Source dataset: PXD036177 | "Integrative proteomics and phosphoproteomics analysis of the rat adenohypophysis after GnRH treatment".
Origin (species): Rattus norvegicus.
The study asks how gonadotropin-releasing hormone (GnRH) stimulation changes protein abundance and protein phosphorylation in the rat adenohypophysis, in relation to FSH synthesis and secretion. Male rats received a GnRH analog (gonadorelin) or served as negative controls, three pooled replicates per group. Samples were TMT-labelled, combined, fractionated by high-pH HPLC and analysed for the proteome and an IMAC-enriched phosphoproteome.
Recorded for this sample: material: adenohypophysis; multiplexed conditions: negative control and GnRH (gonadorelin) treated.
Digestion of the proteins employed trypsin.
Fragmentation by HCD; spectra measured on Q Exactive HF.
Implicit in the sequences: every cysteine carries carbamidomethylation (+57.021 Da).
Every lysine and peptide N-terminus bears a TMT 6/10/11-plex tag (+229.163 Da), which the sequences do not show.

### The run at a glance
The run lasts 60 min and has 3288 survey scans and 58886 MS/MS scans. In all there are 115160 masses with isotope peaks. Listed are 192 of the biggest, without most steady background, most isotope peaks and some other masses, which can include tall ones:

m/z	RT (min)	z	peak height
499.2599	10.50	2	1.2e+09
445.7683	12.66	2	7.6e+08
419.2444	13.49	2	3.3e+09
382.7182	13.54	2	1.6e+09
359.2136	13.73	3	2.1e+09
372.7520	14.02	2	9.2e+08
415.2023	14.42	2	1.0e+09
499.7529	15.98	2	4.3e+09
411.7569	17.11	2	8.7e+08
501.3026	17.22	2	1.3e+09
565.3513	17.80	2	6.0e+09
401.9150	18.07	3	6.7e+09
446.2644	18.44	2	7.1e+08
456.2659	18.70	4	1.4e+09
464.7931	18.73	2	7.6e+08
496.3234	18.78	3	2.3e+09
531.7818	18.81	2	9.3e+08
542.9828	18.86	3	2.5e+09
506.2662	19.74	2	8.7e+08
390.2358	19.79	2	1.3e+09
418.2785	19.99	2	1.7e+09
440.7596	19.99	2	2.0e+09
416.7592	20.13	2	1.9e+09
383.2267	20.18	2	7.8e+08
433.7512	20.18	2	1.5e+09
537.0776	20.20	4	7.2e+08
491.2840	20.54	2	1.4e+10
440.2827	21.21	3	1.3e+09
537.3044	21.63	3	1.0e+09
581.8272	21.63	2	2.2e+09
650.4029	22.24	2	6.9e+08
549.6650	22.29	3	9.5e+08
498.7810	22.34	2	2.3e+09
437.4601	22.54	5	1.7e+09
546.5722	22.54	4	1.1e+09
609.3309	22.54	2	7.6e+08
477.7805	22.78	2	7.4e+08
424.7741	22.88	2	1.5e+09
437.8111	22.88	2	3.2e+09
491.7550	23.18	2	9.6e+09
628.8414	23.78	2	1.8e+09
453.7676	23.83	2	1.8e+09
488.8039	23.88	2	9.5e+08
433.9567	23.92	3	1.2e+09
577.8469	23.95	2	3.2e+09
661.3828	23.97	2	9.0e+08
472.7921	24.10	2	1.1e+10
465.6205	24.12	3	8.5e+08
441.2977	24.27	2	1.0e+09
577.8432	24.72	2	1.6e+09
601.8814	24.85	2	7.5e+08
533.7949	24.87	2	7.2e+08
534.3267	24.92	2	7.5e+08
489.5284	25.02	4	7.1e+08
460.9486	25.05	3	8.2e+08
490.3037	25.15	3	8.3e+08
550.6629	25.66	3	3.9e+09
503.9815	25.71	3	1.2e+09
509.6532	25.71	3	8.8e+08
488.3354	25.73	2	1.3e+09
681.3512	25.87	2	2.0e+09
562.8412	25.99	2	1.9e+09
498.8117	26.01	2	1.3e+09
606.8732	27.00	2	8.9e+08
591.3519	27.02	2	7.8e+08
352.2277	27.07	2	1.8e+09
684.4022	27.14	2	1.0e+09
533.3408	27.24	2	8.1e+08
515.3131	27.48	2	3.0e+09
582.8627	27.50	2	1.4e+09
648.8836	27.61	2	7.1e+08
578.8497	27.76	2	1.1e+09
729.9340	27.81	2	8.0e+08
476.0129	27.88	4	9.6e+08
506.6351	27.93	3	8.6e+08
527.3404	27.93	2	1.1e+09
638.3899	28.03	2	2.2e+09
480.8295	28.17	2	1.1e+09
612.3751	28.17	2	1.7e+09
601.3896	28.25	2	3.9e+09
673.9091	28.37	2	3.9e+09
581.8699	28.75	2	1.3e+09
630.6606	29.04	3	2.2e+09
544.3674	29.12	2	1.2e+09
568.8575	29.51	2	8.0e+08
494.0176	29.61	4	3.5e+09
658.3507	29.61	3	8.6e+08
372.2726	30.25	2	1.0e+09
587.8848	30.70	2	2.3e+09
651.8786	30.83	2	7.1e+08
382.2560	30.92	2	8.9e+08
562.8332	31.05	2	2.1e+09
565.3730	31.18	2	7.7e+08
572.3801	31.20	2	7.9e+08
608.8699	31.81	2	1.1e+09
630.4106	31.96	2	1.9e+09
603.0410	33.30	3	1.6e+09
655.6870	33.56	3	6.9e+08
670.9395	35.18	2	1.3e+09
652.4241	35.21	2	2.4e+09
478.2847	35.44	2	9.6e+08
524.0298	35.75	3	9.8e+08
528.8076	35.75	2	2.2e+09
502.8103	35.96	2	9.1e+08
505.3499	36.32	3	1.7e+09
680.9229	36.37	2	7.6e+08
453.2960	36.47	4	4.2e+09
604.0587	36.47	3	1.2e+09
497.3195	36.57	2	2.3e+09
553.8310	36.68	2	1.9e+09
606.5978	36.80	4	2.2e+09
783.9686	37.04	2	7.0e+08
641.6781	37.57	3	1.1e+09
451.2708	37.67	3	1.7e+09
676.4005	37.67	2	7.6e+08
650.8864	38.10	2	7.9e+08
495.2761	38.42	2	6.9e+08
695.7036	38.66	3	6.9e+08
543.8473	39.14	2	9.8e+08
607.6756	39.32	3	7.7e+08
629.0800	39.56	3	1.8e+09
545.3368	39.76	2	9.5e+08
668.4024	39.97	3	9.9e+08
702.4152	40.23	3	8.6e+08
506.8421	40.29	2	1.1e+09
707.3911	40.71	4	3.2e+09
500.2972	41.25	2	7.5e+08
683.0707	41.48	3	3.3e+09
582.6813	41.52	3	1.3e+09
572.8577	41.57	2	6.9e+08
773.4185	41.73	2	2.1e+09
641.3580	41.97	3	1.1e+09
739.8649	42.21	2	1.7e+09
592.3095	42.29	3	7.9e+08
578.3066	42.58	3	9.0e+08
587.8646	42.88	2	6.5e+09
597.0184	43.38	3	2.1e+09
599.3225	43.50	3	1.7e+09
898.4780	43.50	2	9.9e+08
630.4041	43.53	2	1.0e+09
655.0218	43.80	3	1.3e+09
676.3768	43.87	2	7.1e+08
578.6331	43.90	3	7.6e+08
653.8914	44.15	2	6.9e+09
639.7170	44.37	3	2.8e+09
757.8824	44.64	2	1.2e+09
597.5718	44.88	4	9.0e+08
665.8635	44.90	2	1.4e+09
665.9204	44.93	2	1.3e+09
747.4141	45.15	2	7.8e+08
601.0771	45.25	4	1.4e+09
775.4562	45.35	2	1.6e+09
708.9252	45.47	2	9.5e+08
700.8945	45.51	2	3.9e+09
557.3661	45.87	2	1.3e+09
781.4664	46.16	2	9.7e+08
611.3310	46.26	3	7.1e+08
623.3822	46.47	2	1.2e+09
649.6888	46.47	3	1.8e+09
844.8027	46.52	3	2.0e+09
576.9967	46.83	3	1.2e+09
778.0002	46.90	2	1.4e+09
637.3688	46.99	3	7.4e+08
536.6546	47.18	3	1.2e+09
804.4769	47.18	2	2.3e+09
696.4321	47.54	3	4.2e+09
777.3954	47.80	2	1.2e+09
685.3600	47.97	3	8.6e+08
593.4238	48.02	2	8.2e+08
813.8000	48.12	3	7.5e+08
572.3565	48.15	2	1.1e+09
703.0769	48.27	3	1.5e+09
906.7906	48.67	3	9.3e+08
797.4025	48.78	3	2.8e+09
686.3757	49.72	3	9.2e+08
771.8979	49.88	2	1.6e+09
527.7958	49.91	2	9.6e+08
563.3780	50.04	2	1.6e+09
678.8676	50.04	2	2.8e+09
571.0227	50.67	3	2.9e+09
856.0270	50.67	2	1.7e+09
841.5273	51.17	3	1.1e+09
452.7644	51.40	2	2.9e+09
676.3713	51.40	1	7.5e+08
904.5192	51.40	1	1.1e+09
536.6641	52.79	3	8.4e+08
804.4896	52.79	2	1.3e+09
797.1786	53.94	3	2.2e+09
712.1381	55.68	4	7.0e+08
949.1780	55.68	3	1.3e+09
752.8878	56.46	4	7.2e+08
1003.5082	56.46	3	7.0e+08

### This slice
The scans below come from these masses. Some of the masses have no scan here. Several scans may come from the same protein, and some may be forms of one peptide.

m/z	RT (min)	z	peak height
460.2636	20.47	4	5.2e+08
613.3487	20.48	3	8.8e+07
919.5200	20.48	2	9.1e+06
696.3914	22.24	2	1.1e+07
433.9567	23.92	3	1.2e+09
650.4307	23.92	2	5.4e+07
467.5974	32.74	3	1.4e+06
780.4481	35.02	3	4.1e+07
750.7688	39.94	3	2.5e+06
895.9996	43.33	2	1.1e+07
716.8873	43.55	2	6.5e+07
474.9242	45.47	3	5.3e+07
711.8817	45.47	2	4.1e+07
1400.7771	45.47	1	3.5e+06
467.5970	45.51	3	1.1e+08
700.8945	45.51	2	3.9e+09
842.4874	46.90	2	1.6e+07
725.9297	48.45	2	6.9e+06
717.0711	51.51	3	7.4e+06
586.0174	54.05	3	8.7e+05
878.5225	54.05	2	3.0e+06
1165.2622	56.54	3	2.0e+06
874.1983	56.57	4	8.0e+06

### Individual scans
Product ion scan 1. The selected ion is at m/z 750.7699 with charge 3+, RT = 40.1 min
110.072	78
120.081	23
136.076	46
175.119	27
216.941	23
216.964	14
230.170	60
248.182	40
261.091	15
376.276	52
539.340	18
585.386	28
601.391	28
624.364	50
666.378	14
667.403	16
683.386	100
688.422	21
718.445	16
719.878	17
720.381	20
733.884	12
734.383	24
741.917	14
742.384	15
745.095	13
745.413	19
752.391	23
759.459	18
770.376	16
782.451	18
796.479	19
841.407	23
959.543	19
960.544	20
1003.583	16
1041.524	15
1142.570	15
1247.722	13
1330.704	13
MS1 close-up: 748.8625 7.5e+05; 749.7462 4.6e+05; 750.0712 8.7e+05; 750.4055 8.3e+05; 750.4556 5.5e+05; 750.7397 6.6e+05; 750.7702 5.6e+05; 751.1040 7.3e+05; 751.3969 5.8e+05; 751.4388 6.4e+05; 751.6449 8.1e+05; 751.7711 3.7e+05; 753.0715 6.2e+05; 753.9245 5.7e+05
Assignment: KVEGNFNPFASPQK (90%)
From: Protein ILRUN (Ilrun, A0A8J8XEJ8)
Peaks accounted for:
376.276: y1
601.391: y3
688.422: y4
759.459: y5
1003.583: y7
1247.722: b7
624.364: b7^2
745.095: precursor-17^3
120.081: immonium F
230.170: whole tag
Another precursor seems to contribute: EILPNYPESGHVPPLSGGR (3+, m/z 750.07): y1 175.119, b3 585.386, y7 683.386, y8 782.451, b5 796.479, b6 959.543

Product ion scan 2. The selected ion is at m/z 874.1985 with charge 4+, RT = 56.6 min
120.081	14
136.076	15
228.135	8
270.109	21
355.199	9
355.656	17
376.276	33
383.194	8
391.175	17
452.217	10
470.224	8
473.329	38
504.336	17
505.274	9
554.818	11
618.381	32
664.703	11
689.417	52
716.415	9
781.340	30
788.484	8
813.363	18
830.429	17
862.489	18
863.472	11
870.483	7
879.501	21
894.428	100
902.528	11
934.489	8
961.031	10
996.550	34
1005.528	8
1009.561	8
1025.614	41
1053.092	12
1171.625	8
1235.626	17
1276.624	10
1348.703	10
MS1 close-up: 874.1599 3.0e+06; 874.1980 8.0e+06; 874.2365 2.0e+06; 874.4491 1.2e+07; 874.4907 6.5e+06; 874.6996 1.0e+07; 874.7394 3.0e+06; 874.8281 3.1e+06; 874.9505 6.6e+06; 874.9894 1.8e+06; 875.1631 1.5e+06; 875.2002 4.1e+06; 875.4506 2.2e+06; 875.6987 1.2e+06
Assignment: GMM[+31.9898]EALPDGLSVEDILNVLGM[+15.9949]ENVANQK (20%); GM[+31.9898]MEALPDGLSVEDILNVLGM[+15.9949]ENVANQK (15%)
From: Secretogranin-2 (Scg2, P10362), if the peptide is right
Peaks accounted for, assuming the first:
376.276: y1
504.336: y2
618.381: y3
689.417: y4
788.484: y5
902.528: y6
1235.626: y9
1348.703: y10
781.340: b5
894.428: b6
1276.624: b10
1171.625: y9-64
228.135: LN internal
270.109: PDG internal
383.194: LPDG internal
470.224: PDGLS internal

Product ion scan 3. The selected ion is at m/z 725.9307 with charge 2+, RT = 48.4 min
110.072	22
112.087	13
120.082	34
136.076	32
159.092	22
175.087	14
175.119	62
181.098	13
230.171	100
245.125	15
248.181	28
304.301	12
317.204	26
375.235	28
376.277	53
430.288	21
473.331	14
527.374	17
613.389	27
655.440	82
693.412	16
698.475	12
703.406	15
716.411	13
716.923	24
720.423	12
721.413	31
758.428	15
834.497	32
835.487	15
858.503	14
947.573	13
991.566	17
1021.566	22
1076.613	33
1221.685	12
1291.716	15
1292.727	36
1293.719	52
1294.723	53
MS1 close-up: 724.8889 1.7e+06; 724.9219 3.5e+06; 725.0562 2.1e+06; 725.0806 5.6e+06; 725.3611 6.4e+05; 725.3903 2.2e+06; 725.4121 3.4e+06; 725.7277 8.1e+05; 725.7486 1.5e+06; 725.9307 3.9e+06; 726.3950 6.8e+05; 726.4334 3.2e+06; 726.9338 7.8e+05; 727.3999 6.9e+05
Assignment: SIYQLIEISR (99%)
From: Secretogranin-2 (Scg2, P10362)
Peaks accounted for:
175.119: y1
375.235: y3
858.503: y7
1021.566: y8
317.204: b1
430.288: b2
721.413: b4
834.497: b5
947.573: b6
1076.613: b7
245.125: y2-17
703.406: b4-18
693.412: a4
716.923: precursor-18^2
112.087: immonium R-17
136.076: immonium Y
230.171: whole tag

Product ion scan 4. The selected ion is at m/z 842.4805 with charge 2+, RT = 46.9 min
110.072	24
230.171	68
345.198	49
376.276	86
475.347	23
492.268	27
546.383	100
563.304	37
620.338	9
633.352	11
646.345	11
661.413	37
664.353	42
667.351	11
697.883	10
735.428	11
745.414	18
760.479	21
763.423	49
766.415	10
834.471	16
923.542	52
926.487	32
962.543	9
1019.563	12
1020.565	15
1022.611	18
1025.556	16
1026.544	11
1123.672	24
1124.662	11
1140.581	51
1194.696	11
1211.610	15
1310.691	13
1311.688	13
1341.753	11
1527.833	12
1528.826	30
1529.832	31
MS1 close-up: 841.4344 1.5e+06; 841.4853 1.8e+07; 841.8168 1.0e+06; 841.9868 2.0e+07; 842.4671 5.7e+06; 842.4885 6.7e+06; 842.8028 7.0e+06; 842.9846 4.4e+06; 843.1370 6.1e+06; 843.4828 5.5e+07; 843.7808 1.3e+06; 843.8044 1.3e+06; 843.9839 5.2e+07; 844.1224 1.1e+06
Assignment: no peptide assigned

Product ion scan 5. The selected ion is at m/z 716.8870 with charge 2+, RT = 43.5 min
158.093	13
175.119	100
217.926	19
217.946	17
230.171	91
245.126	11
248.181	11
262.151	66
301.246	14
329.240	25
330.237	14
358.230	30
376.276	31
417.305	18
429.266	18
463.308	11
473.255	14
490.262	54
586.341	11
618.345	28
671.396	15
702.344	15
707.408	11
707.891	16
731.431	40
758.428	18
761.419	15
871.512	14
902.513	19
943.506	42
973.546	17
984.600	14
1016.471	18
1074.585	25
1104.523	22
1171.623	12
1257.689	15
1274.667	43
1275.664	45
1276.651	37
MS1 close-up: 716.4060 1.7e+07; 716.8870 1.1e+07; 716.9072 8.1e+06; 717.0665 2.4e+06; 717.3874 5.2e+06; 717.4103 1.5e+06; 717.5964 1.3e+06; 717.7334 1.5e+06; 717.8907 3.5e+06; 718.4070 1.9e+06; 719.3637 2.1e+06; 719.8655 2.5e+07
Assignment: VAW[+31.9898]IPDVESR (90%)
From: Secretogranin-2 (Scg2, P10362)
Peaks accounted for:
175.119: y1
262.151: y2
490.262: y4
702.344: y6
1104.523: y9
329.240: b1
618.345: b3
731.431: b4
943.506: b6
1171.623: b8
158.093: y1-17
245.126: y2-17
1016.471: y8-17
301.246: a1
230.171: whole tag

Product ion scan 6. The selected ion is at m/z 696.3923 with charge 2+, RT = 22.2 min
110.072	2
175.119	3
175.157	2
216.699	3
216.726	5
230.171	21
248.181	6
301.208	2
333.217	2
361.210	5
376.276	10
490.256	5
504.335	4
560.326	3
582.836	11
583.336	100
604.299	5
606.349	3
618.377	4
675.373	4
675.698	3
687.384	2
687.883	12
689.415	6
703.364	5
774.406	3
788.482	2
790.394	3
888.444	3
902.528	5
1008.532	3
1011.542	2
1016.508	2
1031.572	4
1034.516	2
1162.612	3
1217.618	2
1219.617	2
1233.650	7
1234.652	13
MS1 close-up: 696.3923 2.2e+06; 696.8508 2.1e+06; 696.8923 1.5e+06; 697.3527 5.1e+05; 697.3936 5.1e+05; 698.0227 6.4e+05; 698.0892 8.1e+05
Assignment: MENVANQK (99%)
From: Secretogranin-2 (Scg2, P10362)
Peaks accounted for:
376.276: y1
504.335: y2
618.377: y3
689.415: y4
788.482: y5
902.528: y6
1031.572: y7
361.210: b1
490.256: b2
604.299: b3
703.364: b4
774.406: b5
888.444: b6
1016.508: b7
333.217: a1
675.373: a4
687.384: precursor-18^2
687.883: precursor-17^2
230.171: whole tag

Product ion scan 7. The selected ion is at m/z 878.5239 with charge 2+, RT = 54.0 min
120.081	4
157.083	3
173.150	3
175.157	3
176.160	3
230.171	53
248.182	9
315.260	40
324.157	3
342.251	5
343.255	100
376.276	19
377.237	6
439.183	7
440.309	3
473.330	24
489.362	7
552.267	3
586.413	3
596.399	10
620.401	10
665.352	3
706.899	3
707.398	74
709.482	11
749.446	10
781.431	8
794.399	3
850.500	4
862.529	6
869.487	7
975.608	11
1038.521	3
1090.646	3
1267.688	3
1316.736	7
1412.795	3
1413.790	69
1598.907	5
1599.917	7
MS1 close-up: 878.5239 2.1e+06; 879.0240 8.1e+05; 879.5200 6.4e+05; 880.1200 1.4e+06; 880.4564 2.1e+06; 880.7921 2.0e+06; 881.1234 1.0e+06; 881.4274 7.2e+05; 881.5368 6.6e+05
Assignment: IPPEDLIEMLK (99%)
From: Secretogranin-2 (Scg2, P10362)
Peaks accounted for:
376.276: y1
489.362: y2
620.401: y3
749.446: y4
862.529: y5
975.608: y6
1090.646: y7
1316.736: y9
1413.790: y10
707.398: y10^2
343.255: b1
440.309: b2
781.431: b5
1267.688: b9
315.260: a1
324.157: PPE internal
439.183: PPED internal
552.267: PPEDL internal
665.352: PPEDLI internal
230.171: whole tag

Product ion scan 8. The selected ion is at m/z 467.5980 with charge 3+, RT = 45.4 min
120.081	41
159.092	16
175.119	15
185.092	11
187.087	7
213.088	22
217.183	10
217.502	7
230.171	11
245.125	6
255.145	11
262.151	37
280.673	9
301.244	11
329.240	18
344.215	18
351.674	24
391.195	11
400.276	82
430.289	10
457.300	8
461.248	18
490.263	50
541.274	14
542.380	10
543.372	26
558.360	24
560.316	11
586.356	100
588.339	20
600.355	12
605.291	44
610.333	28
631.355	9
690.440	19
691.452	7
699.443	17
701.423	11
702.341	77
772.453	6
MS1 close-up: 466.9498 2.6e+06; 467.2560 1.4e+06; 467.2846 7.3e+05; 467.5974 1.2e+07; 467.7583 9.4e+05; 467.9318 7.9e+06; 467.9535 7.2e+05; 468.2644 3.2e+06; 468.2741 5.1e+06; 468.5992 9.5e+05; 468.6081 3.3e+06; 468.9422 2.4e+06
Compared with scan 5, this peptide measures about 31.99 Da lighter. Recurring here: scan 5's b1, y1, y2, y4 and y6. Moved by the same mass: that scan's b3 to 586.356, b4 to 699.443.
Assignment: VAWIPDVESR (99%)
From: Secretogranin-2 (Scg2, P10362)
Peaks accounted for:
175.119: y1
262.151: y2
391.195: y3
490.263: y4
605.291: y5
702.341: y6
351.674: y6^2
329.240: b1
400.276: b2
586.356: b3
699.443: b4
245.125: y2-17
301.244: a1
558.360: a3
185.092: PD-28 internal
213.088: PD internal
159.092: immonium W
230.171: whole tag
Another precursor seems to contribute: NPFLAAVTANR (3+, m/z 468.27): y4 461.248, y5 560.316, b3 588.339, y6 631.355, b4 701.423, b5 772.453

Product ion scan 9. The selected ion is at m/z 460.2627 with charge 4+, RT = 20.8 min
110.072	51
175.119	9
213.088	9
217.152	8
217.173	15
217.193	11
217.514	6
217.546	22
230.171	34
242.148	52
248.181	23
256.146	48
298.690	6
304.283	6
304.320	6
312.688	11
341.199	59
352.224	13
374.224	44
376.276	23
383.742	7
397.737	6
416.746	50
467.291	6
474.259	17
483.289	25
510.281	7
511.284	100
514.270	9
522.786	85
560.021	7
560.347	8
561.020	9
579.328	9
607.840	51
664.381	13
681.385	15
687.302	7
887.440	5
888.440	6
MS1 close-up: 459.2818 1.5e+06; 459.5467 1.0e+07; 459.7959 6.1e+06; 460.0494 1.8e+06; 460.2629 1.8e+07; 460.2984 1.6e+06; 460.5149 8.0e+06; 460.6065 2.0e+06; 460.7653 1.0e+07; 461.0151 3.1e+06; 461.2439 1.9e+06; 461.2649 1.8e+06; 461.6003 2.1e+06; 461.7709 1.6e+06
Assignment: SGHLGLPDEGNRK (99%)
From: Secretogranin-2 (Scg2, P10362)
Peaks accounted for:
376.276: y1
352.224: y4^2
416.746: y5^2
474.259: y6^2
522.786: y7^2
579.328: y8^2
607.840: y9^2
664.381: y10^2
374.224: b2
511.284: b3
256.146: b3^2
312.688: b4^2
681.385: b5
341.199: b5^2
397.737: b6^2
514.270: y7-17^2
483.289: a3
213.088: PD internal
110.072: immonium H
230.171: whole tag

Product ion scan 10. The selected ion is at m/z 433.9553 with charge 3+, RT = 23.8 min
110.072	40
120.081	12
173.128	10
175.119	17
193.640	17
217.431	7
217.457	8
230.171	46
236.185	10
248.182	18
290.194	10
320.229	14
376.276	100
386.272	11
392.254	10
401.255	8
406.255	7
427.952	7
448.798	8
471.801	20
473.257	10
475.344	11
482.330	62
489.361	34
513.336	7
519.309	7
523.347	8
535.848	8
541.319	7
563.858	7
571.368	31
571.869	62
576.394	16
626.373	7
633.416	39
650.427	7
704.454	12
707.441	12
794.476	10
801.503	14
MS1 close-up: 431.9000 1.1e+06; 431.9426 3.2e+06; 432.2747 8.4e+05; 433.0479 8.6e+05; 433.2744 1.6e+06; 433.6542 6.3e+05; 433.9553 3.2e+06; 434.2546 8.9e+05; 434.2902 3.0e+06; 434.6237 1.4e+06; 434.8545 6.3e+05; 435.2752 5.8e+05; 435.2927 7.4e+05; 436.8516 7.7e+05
Assignment: RIPAGSLK (99%)
From: Secretogranin-2 (Scg2, P10362)
Peaks accounted for:
376.276: y1
489.361: y2
576.394: y3
633.416: y4
704.454: y5
801.503: y6
401.255: y6^2
386.272: b1
193.640: b1^2
406.255: b6^2
392.254: y6-18^2
448.798: y7-18^2
482.330: b2-17
290.194: b3-17^2
650.427: b4-17
707.441: b5-17
794.476: b6-17
427.952: precursor-18^3
230.171: whole tag

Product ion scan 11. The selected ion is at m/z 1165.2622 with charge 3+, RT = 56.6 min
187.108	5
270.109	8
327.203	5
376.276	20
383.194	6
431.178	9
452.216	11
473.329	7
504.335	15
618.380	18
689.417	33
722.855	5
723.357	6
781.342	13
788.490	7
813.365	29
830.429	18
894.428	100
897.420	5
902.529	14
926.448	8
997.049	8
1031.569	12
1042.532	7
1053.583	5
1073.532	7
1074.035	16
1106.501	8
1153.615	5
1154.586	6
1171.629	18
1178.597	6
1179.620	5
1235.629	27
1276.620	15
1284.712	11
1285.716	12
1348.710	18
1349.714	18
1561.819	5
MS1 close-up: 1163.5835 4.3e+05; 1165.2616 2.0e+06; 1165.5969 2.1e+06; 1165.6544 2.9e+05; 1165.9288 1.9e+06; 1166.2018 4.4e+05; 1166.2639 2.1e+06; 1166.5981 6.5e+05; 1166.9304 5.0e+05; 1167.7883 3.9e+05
Against scan 6, the neutral mass is about 2101.99 Da heavier. Recurring here: scan 6's y1, y2, y3, y4, y5, y6 and y7.
Assignment: GMM[+31.9898]EALPDGLSVEDILNVLGM[+15.9949]ENVANQK (50%); GM[+31.9898]MEALPDGLSVEDILNVLGM[+15.9949]ENVANQK (40%)
From: Secretogranin-2 (Scg2, P10362)
Peaks accounted for, assuming the first:
376.276: y1
504.335: y2
618.380: y3
689.417: y4
788.490: y5
902.529: y6
1031.569: y7
1178.597: y8
1235.629: y9
1348.710: y10
1561.819: y12
781.342: b5
894.428: b6
1106.501: b8
1276.620: b10
1171.629: y9-64
1284.712: y10-64
187.108: SV internal
270.109: PDG internal
327.203: LNV internal
383.194: LPDG internal
431.178: SVED internal
1285.716: y10-64 iso1
1349.714: y10 iso1

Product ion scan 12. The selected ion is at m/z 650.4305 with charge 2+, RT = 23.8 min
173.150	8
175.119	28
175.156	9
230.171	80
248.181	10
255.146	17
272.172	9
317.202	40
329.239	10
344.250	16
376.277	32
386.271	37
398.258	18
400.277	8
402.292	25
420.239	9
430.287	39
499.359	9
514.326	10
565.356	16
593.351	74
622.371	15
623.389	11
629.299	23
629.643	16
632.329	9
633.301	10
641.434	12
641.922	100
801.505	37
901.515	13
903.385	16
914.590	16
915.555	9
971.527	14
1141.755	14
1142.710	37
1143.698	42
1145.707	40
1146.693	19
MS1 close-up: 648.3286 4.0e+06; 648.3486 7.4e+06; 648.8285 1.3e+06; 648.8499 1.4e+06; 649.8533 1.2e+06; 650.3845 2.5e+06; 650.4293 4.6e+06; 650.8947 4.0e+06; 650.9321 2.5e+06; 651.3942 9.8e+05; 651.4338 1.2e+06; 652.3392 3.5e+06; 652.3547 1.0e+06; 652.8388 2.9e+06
The same neutral mass as scan 10, in a different charge state and at about the same time. Shared peaks include that scan's b1, y1 and y6.
Assignment: RIPAGSLK (90%)
From: Secretogranin-2 (Scg2, P10362)
Peaks accounted for:
376.277: y1
801.505: y6
914.590: y7
386.271: b1
499.359: b2
641.922: precursor-17^2
230.171: whole tag

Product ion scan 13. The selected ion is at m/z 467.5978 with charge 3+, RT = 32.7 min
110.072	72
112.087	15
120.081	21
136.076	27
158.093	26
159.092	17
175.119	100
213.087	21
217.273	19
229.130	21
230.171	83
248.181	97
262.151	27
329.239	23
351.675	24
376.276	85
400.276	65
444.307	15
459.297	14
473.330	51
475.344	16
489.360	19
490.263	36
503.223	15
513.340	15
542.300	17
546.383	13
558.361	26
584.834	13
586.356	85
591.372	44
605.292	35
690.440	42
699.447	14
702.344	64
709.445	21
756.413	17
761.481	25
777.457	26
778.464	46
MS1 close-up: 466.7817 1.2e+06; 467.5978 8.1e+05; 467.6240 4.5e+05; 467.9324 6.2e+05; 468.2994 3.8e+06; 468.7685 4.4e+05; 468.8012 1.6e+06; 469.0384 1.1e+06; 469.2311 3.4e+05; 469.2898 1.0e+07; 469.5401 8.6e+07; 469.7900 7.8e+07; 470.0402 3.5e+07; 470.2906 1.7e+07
Same precursor as scan 8, but 13 min earlier. Recurring here: scan 8's b3, b4, y1, y2, y4, y5, y6 and y6^2.
Assignment: VAWIPDVESR (99%)
From: Secretogranin-2 (Scg2, P10362)
Peaks accounted for:
175.119: y1
262.151: y2
490.263: y4
605.292: y5
702.344: y6
351.675: y6^2
329.239: b1
400.276: b2
586.356: b3
699.447: b4
158.093: y1-17
558.361: a3
112.087: immonium R-17
159.092: immonium W
230.171: whole tag

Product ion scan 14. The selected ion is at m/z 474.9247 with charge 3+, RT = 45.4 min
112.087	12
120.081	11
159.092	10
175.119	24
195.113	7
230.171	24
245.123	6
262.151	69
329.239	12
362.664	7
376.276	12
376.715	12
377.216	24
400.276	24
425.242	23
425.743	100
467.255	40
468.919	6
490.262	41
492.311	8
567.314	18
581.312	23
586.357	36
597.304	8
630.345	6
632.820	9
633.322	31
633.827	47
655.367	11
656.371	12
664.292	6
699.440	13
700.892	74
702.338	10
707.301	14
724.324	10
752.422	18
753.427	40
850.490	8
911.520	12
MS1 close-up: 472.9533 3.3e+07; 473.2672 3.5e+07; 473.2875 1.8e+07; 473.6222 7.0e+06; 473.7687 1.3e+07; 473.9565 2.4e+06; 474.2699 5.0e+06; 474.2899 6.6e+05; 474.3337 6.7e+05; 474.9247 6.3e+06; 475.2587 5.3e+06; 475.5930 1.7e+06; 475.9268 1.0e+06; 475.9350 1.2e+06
Compared with scan 8, the neutral mass is about 21.98 Da heavier. Recurring here: scan 8's b1, b2, b3, b4, y1, y2 and y4. Moved by the same mass, divided by the ion's charge: scan 8's y6 to 724.324, y6^2 to 362.664.
Assignment: VAWIPDVESR, carrying a sodium ion in place of a proton (+21.982 Da) at an undetermined site (90%)
From: Secretogranin-2 (Scg2, P10362)
Peaks accounted for:
175.119: y1
262.151: y2
490.262: y4
724.324: y6
362.664: y6^2
329.239: b1
400.276: b2
586.357: b3
699.440: b4
245.123: y2-17
707.301: y6-17
468.919: precursor-18^3
112.087: immonium R-17
159.092: immonium W
230.171: whole tag

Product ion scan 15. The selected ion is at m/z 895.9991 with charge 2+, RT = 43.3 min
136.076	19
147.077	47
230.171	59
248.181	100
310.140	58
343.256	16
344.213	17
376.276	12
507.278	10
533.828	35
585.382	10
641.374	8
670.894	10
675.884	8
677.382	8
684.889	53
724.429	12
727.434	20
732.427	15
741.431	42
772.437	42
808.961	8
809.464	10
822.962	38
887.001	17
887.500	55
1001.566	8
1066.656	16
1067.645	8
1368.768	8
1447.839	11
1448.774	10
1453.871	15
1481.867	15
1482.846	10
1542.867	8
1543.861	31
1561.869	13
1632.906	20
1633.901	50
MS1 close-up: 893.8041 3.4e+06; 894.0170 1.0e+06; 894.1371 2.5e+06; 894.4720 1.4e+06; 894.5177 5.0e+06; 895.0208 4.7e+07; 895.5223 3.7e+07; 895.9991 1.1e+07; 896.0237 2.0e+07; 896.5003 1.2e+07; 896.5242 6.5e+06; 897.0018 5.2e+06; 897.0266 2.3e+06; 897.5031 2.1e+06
Assignment: LLERPLDSQSIYQ (99%)
From: Secretogranin-2 (Scg2, P10362)
Peaks accounted for:
147.077: y1
310.140: y2
343.256: b1
585.382: b3
1066.656: b7
533.828: b7^2
641.374: b9^2
1368.768: b10
684.889: b10^2
1481.867: b11
741.431: b11^2
822.962: b12^2
675.884: b10-18^2
732.427: b11-18^2
887.001: precursor-18^2
136.076: immonium Y
230.171: whole tag

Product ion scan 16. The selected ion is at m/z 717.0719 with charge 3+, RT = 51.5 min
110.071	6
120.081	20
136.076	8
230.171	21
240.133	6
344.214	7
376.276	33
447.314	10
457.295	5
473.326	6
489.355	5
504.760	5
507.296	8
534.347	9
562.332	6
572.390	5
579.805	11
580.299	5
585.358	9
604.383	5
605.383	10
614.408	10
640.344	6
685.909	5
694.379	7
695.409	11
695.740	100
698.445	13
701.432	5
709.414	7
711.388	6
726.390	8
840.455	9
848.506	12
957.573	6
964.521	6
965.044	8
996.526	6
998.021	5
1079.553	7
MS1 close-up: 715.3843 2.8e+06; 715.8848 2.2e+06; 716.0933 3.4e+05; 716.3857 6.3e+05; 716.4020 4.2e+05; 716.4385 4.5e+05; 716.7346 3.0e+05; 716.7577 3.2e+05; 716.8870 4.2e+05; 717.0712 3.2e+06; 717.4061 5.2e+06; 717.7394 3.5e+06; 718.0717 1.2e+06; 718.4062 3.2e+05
Assignment: NLQIPPEDLIEM[+15.9949]LK with a sodium ion in place of a proton (+21.982 Da); the site is not settled (40%)
From: Secretogranin-2 (Scg2, P10362), if the peptide is right
Peaks accounted for:
376.276: y1
489.355: y2
726.390: y10^2
344.214: b1
457.295: b2
585.358: b3
698.445: b4
695.740: precursor-64^3
711.388: precursor-17^3
230.171: whole tag

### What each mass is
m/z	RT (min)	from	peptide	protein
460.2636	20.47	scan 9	SGHLGLPDEGNRK	Scg2
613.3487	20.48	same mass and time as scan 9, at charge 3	SGHLGLPDEGNRK	Scg2
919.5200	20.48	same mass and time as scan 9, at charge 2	SGHLGLPDEGNRK	Scg2
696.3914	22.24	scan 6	MENVANQK	Scg2
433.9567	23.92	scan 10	RIPAGSLK	Scg2
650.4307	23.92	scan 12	RIPAGSLK	Scg2
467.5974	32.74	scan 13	VAWIPDVESR	Scg2
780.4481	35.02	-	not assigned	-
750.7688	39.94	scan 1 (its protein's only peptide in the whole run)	KVEGNFNPFASPQK	Ilrun (rests on one peptide)
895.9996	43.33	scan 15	LLERPLDSQSIYQ	Scg2
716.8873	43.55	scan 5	VAW[+31.9898]IPDVESR	Scg2
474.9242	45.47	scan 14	VAWIPDVESR and a sodium ion in place of a proton (+21.982 Da), position not fixed by the fragments	Scg2
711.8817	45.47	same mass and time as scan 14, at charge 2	VAWIPDVESR, carrying a sodium ion in place of a proton (+21.982 Da) at an undetermined site	Scg2
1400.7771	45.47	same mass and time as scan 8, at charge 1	VAWIPDVESR	Scg2
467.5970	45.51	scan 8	VAWIPDVESR	Scg2
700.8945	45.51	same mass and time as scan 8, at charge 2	VAWIPDVESR	Scg2
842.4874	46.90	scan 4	not assigned	-
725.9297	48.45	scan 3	SIYQLIEISR	Scg2
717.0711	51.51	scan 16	NLQIPPEDLIEM[+15.9949]LK, carrying a sodium ion in place of a proton (+21.982 Da) at an undetermined site (only a guess)	Scg2, if the peptide is right
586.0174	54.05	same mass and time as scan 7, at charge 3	IPPEDLIEMLK	Scg2
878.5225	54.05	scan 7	IPPEDLIEMLK	Scg2
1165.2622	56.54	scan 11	GMM[+31.9898]EALPDGLSVEDILNVLGM[+15.9949]ENVANQK (site uncertain)	Scg2
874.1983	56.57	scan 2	GMM[+31.9898]EALPDGLSVEDILNVLGM[+15.9949]ENVANQK (only a guess)	Scg2, if the peptide is right

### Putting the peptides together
- Scans 3, 5, 6, 7, 8, 9, 10, 11, 12, 13, 14 and 15: 8 peptides of Secretogranin-2 (Scg2, P10362). These scans cover residues 287-299, 340-358, 362-372, 424-451, 483-492 and 570-577 of its 619 residues. Scans 2 and 16 may belong here too.